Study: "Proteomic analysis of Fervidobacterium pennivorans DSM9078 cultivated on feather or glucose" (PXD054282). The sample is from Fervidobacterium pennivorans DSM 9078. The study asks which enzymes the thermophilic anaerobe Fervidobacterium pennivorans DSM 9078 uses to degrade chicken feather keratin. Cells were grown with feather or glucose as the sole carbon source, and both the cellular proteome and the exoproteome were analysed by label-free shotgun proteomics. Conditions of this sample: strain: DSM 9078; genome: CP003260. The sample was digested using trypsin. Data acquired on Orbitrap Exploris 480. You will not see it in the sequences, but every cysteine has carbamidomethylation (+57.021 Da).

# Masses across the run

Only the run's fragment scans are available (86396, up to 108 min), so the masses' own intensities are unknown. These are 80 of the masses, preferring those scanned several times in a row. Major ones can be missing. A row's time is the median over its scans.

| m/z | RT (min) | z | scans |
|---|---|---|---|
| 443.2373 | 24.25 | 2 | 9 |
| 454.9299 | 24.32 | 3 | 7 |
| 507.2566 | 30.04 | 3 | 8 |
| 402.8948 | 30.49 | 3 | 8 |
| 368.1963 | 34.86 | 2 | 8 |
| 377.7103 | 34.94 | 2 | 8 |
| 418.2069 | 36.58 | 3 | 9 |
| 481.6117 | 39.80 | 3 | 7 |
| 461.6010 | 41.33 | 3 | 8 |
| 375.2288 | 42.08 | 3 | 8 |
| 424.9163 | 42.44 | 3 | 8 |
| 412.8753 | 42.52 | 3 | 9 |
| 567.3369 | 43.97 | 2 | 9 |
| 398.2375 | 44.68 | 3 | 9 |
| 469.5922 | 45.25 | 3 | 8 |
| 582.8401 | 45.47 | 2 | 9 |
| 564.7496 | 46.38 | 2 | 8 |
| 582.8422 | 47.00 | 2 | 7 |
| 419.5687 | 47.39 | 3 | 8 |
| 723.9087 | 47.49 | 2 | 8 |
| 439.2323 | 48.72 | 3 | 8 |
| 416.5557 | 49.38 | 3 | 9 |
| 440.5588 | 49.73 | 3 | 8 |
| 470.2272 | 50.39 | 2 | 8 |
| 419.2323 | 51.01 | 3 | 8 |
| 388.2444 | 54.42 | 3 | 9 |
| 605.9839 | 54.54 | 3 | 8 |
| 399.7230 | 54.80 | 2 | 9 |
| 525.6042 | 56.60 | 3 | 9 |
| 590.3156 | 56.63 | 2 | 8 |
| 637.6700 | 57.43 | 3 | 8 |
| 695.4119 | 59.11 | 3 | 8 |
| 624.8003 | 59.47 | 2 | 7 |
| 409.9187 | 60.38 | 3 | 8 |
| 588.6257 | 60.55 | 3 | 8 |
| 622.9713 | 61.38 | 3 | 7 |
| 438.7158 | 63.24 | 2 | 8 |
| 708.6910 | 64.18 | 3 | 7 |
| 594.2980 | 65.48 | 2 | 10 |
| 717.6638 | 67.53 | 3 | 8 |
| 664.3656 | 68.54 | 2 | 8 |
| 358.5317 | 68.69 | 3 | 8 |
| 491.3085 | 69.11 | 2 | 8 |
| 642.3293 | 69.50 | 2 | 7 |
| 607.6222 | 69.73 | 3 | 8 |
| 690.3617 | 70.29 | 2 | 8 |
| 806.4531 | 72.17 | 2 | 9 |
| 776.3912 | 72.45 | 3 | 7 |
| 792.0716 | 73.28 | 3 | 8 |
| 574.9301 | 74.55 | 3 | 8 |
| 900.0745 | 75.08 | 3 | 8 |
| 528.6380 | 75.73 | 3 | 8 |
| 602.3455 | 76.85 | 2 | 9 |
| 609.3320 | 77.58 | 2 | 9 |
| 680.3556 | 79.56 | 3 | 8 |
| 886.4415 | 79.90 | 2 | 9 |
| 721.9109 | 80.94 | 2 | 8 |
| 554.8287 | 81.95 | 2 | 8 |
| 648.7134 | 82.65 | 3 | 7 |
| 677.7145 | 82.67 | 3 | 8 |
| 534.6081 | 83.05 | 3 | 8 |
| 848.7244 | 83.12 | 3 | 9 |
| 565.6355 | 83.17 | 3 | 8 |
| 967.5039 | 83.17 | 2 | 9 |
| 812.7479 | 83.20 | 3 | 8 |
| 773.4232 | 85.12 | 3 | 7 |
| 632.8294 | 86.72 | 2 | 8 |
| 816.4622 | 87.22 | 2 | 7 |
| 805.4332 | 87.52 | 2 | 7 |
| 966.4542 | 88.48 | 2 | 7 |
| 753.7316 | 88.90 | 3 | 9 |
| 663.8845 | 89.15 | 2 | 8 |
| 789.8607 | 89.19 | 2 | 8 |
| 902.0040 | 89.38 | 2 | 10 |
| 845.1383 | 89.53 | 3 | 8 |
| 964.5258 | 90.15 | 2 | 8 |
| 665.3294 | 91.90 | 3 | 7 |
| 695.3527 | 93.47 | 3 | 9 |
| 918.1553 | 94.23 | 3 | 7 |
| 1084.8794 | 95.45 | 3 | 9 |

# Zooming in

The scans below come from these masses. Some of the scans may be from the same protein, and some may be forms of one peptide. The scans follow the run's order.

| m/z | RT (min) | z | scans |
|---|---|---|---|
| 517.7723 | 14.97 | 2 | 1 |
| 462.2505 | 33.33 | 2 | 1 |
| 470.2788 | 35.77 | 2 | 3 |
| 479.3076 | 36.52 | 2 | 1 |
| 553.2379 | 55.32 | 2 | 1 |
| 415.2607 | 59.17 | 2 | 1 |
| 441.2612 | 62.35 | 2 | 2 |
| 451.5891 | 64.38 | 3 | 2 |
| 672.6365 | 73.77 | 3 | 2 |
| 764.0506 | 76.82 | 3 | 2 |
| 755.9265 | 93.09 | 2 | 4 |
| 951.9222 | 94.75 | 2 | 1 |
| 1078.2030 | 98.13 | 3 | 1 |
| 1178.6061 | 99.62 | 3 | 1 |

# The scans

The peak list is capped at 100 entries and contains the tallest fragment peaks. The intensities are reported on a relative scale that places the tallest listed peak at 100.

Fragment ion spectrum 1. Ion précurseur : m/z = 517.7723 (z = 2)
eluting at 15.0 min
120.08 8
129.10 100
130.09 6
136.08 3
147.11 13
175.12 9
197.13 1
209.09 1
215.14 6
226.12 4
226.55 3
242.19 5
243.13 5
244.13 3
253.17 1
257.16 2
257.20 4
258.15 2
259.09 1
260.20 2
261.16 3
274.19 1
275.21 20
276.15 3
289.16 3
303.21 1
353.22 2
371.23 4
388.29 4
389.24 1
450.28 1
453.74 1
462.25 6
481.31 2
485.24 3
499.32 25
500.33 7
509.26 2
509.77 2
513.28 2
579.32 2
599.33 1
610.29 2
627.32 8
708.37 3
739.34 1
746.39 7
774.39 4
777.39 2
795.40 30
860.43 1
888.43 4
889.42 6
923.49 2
Proposed peptides:
- IRENNFNK	leaning
Ion assignments:
129.10: y1-18
147.11: y1
120.08: imm(F)
627.32: b5
746.39: a6
130.09: y1-17
888.43: b7
774.39: b6
244.13: y2-17
261.16: y2
509.26: parent-17^2
610.29: b5-17
513.28: b4
860.43: a7
253.17: b2-17

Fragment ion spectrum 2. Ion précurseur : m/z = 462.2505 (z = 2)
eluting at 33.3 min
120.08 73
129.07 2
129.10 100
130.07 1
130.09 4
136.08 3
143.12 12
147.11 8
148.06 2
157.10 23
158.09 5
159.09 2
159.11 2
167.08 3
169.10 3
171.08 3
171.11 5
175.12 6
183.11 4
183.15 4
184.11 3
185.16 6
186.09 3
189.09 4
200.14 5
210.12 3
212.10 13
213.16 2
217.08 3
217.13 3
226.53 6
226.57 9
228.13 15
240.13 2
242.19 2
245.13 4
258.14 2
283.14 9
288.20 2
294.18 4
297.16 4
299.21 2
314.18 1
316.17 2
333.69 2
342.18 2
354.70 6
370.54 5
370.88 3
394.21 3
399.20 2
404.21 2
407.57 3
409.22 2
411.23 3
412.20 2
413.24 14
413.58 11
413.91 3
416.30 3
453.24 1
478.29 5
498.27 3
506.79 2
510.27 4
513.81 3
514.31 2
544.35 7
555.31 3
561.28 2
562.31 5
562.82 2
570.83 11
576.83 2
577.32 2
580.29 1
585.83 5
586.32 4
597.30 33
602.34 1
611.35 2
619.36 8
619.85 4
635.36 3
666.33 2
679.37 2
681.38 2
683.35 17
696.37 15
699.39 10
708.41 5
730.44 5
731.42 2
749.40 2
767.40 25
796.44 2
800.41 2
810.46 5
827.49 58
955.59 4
Proposed peptides:
- GVAVSTFSR	confident
Ion assignments:
129.10: a2
120.08: imm(F)
597.30: y5
767.40: y7
157.10: b2
228.13: b3
696.37: y6
143.12: internal VA-28
175.12: y1
158.09: y1-17
171.11: internal VA
200.14: a3
510.27: y4
189.09: internal ST
245.13: y2-17
210.12: b3-18
171.08: internal ST-18
258.14: internal AVS
409.22: y3
240.13: internal AVS-18
453.24: parent-18^2
Probably mixed in: FPNAKPWQIRK, 3+, precursor 462.27. Ions: y1 147.11, y3 416.30, y4 544.35, y6 827.49, y7 955.59

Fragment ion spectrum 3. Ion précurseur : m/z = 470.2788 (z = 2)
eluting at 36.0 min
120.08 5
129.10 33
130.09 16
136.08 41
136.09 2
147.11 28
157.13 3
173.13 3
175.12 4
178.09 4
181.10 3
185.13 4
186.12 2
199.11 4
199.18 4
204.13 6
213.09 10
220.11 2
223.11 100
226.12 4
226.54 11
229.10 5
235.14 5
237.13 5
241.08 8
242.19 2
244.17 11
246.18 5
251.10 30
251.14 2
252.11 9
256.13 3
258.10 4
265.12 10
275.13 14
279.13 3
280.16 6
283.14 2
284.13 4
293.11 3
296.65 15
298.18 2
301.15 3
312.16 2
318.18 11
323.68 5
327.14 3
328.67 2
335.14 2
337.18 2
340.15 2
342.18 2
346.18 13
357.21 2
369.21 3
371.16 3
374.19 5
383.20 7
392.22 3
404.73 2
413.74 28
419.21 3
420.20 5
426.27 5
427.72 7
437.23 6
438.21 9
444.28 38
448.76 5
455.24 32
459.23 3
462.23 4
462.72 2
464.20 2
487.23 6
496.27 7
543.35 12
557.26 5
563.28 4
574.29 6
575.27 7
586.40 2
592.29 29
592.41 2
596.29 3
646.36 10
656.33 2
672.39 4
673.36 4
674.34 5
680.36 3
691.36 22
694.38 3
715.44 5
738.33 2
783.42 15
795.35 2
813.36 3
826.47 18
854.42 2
Proposed peptides: no reliable match

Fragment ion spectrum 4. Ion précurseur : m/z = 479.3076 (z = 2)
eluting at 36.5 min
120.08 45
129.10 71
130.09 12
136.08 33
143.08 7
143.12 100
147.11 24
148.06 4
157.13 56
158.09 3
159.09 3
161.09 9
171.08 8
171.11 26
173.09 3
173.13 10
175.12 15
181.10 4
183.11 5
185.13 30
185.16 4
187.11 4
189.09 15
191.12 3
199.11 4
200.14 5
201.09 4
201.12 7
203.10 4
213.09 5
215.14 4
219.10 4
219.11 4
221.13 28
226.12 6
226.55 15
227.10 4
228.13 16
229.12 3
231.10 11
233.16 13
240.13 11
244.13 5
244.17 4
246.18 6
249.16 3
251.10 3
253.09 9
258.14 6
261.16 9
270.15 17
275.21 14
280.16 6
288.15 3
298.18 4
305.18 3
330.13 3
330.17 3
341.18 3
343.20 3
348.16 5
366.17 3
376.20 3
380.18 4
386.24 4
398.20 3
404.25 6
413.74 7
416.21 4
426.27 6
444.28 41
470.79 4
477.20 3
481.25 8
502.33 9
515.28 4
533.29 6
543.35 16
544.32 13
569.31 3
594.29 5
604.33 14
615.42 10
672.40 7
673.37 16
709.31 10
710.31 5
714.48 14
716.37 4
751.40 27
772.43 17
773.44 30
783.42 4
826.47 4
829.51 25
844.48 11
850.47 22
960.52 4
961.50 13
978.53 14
Proposed peptides:
- KDVILTIR	fairly confident
Ion assignments:
829.51: y7
175.12: y1
714.48: y6
615.42: y5
502.33: y4
226.12: b2-18
244.13: b2
227.10: b2-17
470.79: parent-17^2
158.09: y1-17
343.20: b3
Probably mixed in: AVSTVQVFAEEKK, 3+, precursor 479.26. Ions: y1 147.11, b2 171.11, b3 258.14, y2 275.21, y3 404.25, y4 533.29, y5 604.33, y6 751.40, y7 850.47, y8 978.53

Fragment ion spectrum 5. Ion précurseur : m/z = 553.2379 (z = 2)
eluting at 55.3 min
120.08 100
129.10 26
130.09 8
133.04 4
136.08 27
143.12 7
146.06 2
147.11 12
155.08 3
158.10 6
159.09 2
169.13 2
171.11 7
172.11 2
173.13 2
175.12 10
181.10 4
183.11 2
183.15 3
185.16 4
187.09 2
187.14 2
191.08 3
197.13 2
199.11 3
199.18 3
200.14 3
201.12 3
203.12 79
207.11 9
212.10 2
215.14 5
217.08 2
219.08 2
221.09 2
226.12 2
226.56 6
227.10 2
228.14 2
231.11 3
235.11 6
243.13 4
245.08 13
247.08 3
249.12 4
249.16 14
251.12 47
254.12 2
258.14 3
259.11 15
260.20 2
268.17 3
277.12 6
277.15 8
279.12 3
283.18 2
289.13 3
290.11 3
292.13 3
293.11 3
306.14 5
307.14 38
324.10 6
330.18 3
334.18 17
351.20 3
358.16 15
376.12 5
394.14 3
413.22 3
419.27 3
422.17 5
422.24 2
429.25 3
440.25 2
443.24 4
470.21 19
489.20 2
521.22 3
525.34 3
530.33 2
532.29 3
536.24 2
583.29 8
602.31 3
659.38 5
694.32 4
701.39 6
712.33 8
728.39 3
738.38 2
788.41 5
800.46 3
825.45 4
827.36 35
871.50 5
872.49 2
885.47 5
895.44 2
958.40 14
Proposed peptides:
- FMDELYCK	confident
Ion assignments:
120.08: imm(F)
251.12: a2
307.14: y2
827.36: y6
136.08: imm(Y)
129.10: y1-18
470.21: y3
358.16: internal DEL
249.16: internal LY-28
958.40: y7
245.08: internal DE
147.11: y1
583.29: y4
712.33: y5
277.15: internal LY
130.09: y1-17
324.10: internal YC
215.14: internal EL-28
376.12: internal MDE
133.04: imm(C(cam))
243.13: internal EL
694.32: y5-18
279.12: b2
521.22: internal DELY
247.08: internal MD
290.11: y2-17
219.08: internal MD-28
217.08: internal DE-28
Probably mixed in: SFAVVANEIR, 2+, precursor 553.30. Ions: y1 175.12, b2 235.11, b3 306.14, y6 701.39, y7 800.46, y8 871.50

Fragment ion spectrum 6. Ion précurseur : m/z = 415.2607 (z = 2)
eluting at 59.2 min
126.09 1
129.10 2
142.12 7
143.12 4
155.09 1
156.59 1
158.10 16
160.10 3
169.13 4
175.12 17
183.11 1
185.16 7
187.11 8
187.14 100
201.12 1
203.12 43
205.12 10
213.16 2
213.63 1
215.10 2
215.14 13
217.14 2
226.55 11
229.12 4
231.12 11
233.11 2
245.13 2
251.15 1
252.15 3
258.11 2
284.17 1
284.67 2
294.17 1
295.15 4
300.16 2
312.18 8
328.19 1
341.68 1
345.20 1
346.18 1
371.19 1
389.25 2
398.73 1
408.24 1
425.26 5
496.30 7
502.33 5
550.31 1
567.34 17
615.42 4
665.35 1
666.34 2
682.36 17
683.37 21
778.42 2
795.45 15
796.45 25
Compared with scan 4, this peptide measures about 128.09 Da lighter. Recurring here: that scan's y1, y4 and y5. Shifted by that mass: scan 4's b3 to 215.10 (b2 here).
Proposed peptides:
- DVILTIR	fairly confident
Ion assignments:
175.12: y1
187.11: a2
502.33: y4
615.42: y5
215.10: b2
389.25: y3
328.19: b3
Probably mixed in: TIMVLDAAIHR, 3+, precursor 413.90. Ions: b2 215.14, y2 312.18, b3 346.18, y3 425.26, y4 496.30, y5 567.34, y6 682.36, y7 795.45

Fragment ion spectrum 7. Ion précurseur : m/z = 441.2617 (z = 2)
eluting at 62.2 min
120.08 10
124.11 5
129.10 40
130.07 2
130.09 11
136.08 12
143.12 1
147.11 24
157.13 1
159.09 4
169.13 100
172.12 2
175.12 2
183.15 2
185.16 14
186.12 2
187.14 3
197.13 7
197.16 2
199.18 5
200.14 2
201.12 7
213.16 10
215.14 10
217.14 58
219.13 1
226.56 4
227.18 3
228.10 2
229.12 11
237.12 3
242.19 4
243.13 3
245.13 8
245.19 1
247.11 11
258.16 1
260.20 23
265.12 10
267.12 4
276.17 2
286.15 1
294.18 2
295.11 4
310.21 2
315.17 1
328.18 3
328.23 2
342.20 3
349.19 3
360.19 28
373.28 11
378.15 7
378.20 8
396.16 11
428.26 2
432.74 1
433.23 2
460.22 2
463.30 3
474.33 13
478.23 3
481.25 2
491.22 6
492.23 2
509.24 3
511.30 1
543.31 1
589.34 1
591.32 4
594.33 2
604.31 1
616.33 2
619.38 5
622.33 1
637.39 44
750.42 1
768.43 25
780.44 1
Proposed peptides:
- LMYTLLK	confident
Ion assignments:
217.14: a2
637.39: y5
129.10: y1-18
360.19: internal YTL-18
768.43: y6
147.11: y1
260.20: y2
474.33: y4
136.08: imm(Y)
373.28: y3
396.16: internal MYT
130.09: y1-17
245.13: b2
378.20: internal YTL
378.15: internal MYT-18
619.38: y5-18
242.19: y2-18
509.24: b4
481.25: a4
594.33: a5
750.42: y6-18
622.33: b5
604.31: b5-18

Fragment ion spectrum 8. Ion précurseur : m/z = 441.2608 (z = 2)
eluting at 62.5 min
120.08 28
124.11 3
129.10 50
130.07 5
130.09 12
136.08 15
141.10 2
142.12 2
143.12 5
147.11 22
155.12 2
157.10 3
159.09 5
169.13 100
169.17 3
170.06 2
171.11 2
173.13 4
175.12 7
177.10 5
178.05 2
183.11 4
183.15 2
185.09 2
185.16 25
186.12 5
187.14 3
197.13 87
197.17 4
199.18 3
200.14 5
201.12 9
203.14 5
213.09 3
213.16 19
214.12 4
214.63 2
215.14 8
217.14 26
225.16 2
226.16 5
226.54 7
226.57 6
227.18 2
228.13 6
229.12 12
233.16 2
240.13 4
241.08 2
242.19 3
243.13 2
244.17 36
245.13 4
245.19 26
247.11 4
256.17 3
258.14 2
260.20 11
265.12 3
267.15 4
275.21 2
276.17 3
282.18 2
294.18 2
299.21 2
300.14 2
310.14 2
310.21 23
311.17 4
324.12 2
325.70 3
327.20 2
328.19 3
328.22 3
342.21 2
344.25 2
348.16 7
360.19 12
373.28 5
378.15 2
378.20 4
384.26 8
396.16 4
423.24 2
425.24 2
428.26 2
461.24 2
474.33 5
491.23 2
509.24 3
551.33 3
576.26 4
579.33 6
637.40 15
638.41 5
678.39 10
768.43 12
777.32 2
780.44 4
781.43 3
Same precursor as scan 7 and at about the same time. Recurring here: scan 7's b2, b4, y1, y2, y3, y4, y5 and y6.
Proposed peptides:
- LMYTLLK	confident
Ion assignments:
129.10: y1-18
217.14: a2
147.11: y1
136.08: imm(Y)
637.40: y5
130.09: y1-17
768.43: y6
260.20: y2
373.28: y3
474.33: y4
245.13: b2
242.19: y2-18
509.24: b4
491.23: b4-18

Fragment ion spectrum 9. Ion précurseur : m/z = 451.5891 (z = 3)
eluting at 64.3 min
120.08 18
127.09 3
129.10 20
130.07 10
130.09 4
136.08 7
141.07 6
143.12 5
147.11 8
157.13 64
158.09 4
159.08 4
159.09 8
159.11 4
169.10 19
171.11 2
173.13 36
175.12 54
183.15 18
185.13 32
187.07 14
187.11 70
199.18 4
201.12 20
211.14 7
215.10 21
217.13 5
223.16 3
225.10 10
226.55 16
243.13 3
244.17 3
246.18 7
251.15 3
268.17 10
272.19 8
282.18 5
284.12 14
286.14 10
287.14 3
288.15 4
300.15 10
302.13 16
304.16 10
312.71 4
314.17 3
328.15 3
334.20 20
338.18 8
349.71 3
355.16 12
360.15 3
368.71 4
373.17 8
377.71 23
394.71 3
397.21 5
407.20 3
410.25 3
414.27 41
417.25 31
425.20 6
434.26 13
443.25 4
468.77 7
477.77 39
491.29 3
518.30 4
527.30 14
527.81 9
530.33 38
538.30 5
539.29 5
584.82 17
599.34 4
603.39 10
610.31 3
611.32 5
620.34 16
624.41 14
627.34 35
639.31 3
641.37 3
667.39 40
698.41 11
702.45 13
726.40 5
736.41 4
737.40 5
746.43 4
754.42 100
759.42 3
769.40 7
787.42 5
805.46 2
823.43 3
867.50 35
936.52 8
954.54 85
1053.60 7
Proposed peptides:
- IADVSLSHILER	confident
Ion assignments:
754.42: y6
954.54: y8
187.11: internal VS
157.13: a2
175.12: y1
667.39: y5
477.77: y8^2
530.33: y4
173.13: internal SL-28
867.50: y7
185.13: b2
417.25: y3
377.71: y6^2
215.10: internal DV
334.20: y5^2
201.12: internal SL
169.10: internal VS-18
584.82: y10^2
620.34: y11^2
302.13: internal DVS
527.30: y9^2
284.12: internal DVS-18
434.26: y7^2
304.16: y2
225.10: internal SH
300.15: b3
286.14: internal ADV
373.17: internal ADVS
338.18: internal LSH
936.52: b9
468.77: b9^2
1053.60: y9
737.40: y6-17
599.34: b6
368.71: y6-18^2
288.15: internal SLS
158.09: y1-17
159.11: internal VS-28
736.41: y6-18
518.30: y9-18^2
823.43: b8
251.15: internal HI
223.16: internal HI-28
243.13: internal LE
287.14: y2-17
Probably mixed in: QRVWGVPIPAVK, 3+, precursor 450.61. Ions: y1 147.11, y2 246.18, y4 414.27, y6 624.41, b5 627.34, b6 726.40

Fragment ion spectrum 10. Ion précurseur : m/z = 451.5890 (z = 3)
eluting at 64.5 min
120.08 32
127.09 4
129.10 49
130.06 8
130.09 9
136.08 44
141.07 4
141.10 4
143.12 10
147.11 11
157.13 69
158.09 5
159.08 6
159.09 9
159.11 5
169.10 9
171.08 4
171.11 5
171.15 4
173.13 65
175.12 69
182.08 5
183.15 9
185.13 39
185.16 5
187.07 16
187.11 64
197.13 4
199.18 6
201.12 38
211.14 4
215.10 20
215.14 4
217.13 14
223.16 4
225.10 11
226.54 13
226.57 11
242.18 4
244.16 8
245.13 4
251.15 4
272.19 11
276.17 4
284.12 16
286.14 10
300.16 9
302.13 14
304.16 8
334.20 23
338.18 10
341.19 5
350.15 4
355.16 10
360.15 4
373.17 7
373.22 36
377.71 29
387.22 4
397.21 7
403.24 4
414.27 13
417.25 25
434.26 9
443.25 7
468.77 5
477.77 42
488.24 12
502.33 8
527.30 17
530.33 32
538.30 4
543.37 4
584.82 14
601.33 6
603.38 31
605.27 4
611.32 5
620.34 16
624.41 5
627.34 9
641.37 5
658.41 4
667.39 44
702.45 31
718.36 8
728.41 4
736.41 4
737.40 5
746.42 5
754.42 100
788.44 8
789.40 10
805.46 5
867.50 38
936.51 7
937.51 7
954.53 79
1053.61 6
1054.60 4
Same precursor as scan 9 and at about the same time. The peaks in common include that scan's y7, y7^2, y8, y8^2, y9, y9^2, y10^2 and y11^2.
Proposed peptides:
- IADVSLSHILER	confident
Ion assignments:
754.42: y6
954.53: y8
157.13: a2
175.12: y1
173.13: internal SL-28
187.11: internal VS
667.39: y5
477.77: y8^2
185.13: b2
867.50: y7
201.12: internal SL
530.33: y4
377.71: y6^2
417.25: y3
334.20: y5^2
215.10: internal DV
527.30: y9^2
620.34: y11^2
187.07: internal AD
284.12: internal DVS-18
584.82: y10^2
302.13: internal DVS
225.10: internal SH
286.14: internal ADV
338.18: internal LSH
169.10: internal VS-18
434.26: y7^2
300.16: b3
304.16: y2
937.51: y8-17
936.51: b9
373.17: internal ADVS
1053.61: y9
159.08: internal AD-28
158.09: y1-17
468.77: b9^2
159.11: internal VS-28
736.41: y6-18
251.15: internal HI
223.16: internal HI-28

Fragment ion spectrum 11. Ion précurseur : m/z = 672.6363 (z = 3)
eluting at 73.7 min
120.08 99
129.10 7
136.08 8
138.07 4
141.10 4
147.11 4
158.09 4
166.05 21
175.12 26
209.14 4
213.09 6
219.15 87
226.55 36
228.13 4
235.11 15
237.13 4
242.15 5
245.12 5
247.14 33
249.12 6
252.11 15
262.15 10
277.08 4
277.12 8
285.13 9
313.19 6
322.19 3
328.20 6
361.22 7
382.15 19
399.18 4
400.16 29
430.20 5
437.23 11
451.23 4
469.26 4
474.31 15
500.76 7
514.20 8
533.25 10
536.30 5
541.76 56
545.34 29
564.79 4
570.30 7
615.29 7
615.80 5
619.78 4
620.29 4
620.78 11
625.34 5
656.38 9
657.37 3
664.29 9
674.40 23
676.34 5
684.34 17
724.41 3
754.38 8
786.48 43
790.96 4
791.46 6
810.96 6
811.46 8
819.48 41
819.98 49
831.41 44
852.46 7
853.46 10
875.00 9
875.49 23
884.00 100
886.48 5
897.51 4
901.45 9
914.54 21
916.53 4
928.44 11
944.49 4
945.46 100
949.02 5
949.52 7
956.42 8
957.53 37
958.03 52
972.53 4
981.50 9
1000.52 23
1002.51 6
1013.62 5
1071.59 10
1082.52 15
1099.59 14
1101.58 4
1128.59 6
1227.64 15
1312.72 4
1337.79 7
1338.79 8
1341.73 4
Proposed peptides: no peptide assigned

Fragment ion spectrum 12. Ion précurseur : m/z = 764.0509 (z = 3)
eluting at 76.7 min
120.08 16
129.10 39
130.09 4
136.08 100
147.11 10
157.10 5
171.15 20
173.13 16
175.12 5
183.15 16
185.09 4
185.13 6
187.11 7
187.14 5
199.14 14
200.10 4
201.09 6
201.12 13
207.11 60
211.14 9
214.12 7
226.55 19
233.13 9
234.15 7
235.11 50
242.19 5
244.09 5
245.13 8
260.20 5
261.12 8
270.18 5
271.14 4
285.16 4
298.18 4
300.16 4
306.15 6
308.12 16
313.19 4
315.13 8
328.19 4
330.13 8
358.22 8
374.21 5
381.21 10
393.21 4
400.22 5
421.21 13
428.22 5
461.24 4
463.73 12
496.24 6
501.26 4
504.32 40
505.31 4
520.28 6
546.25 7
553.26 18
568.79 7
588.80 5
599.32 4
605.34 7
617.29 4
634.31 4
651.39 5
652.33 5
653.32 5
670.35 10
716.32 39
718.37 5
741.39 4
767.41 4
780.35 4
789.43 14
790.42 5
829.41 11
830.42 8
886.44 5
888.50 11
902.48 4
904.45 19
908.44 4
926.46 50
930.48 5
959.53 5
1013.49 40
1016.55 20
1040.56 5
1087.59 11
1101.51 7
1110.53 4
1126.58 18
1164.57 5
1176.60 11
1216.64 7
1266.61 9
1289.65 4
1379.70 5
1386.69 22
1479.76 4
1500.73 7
Proposed peptides:
- YAAGADLKNPYLSPIYGDFSK	confident
Ion assignments:
136.08: imm(Y)
207.11: a2
235.11: b2
926.46: y8
1013.49: y9
716.32: y6
129.10: y1-18
1386.69: y12
904.45: b9
553.26: y5
1126.58: y10
183.15: internal PI-28
173.13: internal LS-28
120.08: imm(F)
201.12: internal LS
463.73: y8^2
829.41: y7
381.21: y3
147.11: y1
233.13: internal PY-28
211.14: internal PI
261.12: internal PY
315.13: internal AGAD
234.15: y2
546.25: internal PIYGD
1500.73: y13
306.15: b3
496.24: y4
244.09: internal GAD
886.44: b9-18
790.42: b8
1164.57: b11
374.21: internal PYL
157.10: internal SP-28
242.19: internal LK
300.16: internal ADL
271.14: internal AAGA
501.26: b10^2
461.24: internal PYLS
298.18: internal LSP
185.09: internal SP
200.10: internal AAG
1289.65: y11
908.44: y8-18
130.09: y1-17

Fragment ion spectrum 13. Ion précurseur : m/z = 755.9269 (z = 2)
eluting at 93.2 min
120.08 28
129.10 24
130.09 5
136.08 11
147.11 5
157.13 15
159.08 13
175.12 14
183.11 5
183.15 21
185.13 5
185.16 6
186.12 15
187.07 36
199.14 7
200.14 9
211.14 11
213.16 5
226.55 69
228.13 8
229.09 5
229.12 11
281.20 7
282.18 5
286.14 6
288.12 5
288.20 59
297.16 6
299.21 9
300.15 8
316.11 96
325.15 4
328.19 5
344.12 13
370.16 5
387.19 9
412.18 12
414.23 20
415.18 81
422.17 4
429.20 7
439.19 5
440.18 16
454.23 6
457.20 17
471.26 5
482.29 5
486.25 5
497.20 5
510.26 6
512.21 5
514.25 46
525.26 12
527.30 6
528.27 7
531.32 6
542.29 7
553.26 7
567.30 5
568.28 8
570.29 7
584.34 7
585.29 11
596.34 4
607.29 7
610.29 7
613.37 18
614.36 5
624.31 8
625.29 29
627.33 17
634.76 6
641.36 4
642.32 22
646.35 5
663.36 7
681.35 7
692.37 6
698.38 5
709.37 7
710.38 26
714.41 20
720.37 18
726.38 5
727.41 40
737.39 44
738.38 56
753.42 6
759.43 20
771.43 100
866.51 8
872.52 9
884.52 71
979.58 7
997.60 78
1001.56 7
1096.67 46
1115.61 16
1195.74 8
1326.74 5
Proposed peptides: unidentified
Part of the spectrum fits: ALPLNEIIDSAVVR, 2+, precursor 755.43. Ions: y1 175.12, b2 185.13, b3 282.18, y5 531.32, y6 646.35, y7 759.43, y8 872.52, y9 1001.56, y10 1115.61

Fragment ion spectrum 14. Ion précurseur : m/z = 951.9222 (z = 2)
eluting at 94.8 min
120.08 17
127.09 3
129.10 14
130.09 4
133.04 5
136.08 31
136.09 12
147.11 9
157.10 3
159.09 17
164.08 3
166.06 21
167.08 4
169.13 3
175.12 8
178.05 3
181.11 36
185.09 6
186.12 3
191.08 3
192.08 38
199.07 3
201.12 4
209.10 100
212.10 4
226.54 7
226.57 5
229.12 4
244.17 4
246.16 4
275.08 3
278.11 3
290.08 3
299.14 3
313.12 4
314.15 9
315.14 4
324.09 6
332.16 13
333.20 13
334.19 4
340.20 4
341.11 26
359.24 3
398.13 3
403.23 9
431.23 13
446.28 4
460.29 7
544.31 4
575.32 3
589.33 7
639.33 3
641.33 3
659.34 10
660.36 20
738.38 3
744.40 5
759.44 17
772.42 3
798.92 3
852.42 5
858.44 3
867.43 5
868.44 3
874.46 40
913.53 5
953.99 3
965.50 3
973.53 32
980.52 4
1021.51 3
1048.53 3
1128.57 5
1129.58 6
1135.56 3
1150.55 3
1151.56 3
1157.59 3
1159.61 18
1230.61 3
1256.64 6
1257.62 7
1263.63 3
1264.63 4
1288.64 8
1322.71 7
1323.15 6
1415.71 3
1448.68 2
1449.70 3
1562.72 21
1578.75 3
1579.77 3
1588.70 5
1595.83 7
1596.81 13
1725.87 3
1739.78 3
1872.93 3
Proposed peptides: none found

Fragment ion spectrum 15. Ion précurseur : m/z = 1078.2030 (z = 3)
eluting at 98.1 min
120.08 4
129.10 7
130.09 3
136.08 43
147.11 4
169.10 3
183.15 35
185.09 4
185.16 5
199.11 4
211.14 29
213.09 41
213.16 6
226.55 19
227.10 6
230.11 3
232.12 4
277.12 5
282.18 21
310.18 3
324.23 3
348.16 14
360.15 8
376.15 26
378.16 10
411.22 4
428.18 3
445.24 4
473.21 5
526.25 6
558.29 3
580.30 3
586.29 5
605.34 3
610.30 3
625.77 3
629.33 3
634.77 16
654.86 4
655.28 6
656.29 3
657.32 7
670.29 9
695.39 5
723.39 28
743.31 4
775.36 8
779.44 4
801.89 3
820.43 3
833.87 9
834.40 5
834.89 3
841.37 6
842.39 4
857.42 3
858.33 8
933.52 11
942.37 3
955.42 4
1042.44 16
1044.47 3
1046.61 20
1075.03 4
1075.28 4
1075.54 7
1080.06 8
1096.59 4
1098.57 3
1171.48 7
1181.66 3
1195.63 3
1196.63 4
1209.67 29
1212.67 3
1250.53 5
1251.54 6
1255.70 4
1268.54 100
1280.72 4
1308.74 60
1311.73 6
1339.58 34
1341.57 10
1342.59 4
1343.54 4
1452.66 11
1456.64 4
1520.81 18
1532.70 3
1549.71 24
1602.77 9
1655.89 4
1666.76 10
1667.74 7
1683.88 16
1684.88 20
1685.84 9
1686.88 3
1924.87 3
Proposed peptides:
- IVEMIHPIIYVPDYPIAPESNWEDTYK	confident
Ion assignments:
1268.54: y10
1308.74: b11
136.08: imm(Y)
213.09: internal PD
183.15: internal PI-28
1339.58: y11
1209.67: b10
211.14: internal PI
723.39: b6
376.15: internal PDY
1549.71: y13
282.18: internal PIA
1046.61: b9
1684.88: b14 isotope
1520.81: b13
634.77: y10^2
1042.44: y8
1683.88: b14
933.52: b8
1452.66: y12
670.29: y11^2
775.36: y13^2
1171.48: y9
657.32: internal PDYPIA
129.10: y1-18
526.25: y4
841.37: y6
227.10: internal PE
213.16: b2
1251.54: y10-17
1250.53: y10-18
185.16: a2
695.39: a6
1655.89: a14
1196.63: b21^2
411.22: y3
147.11: y1
445.24: internal YPIA
185.09: internal PD-28
199.11: internal PE-28
955.42: y7
654.86: b11^2
605.34: b10^2
169.10: internal AP
428.18: internal PESN
324.23: internal PII
1924.87: y16
820.43: b7
625.77: y10-18^2
130.09: y1-17
1532.70: y13-17
310.18: y2

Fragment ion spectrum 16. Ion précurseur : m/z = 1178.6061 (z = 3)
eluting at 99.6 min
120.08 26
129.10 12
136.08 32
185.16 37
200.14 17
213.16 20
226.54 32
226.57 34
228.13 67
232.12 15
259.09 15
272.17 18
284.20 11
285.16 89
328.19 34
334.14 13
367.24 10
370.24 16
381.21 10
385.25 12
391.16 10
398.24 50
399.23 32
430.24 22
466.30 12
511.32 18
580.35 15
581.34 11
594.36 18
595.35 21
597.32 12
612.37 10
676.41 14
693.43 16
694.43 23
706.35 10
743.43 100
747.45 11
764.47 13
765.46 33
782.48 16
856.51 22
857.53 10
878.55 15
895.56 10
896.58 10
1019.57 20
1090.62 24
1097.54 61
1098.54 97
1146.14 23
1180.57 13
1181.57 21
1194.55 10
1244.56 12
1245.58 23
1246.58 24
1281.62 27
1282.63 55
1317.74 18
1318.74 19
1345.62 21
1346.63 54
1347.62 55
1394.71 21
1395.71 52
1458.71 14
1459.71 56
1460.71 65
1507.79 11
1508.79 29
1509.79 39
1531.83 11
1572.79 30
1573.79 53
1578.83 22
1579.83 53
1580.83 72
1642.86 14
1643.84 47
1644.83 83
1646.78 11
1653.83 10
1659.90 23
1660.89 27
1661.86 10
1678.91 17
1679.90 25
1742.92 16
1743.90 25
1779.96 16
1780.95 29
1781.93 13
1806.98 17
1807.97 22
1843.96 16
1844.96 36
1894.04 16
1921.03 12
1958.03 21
Proposed peptides: no peptide assigned

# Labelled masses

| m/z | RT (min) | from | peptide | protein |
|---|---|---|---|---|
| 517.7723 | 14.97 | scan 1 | IRENNFNK (uncertain) | Esterase/lipase (H9UDV8), if the peptide is right |
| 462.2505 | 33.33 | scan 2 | GVAVSTFSR | Esterase/lipase (H9UDV8) |
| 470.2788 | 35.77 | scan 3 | no label | - |
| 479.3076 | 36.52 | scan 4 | KDVILTIR | Esterase/lipase (H9UDV8) |
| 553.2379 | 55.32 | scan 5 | FMDELYCK | Esterase/lipase (H9UDV8) |
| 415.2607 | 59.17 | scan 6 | DVILTIR | Esterase/lipase (H9UDV8) |
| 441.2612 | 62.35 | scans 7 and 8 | LMYTLLK | Esterase/lipase (H9UDV8) |
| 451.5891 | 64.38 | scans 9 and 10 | IADVSLSHILER | Esterase/lipase (H9UDV8) |
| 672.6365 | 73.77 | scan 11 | no label | - |
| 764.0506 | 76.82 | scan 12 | YAAGADLKNPYLSPIYGDFSK | Esterase/lipase (H9UDV8) |
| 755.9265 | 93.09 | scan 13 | no label | - |
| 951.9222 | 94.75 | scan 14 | no label | - |
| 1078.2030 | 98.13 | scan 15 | IVEMIHPIIYVPDYPIAPESNWEDTYK | Esterase/lipase (H9UDV8) |
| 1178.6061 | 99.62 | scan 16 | no label | - |

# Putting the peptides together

- Scans 2, 4, 5, 6, 7, 8, 9, 10, 12 and 15: 8 peptides of Esterase/lipase (Ferpe_1643, H9UDV8). These scans cover residues 2-17, 48-59, 98-132, 194-201 and 210-230 of its 300 residues. Scan 1 may belong here too.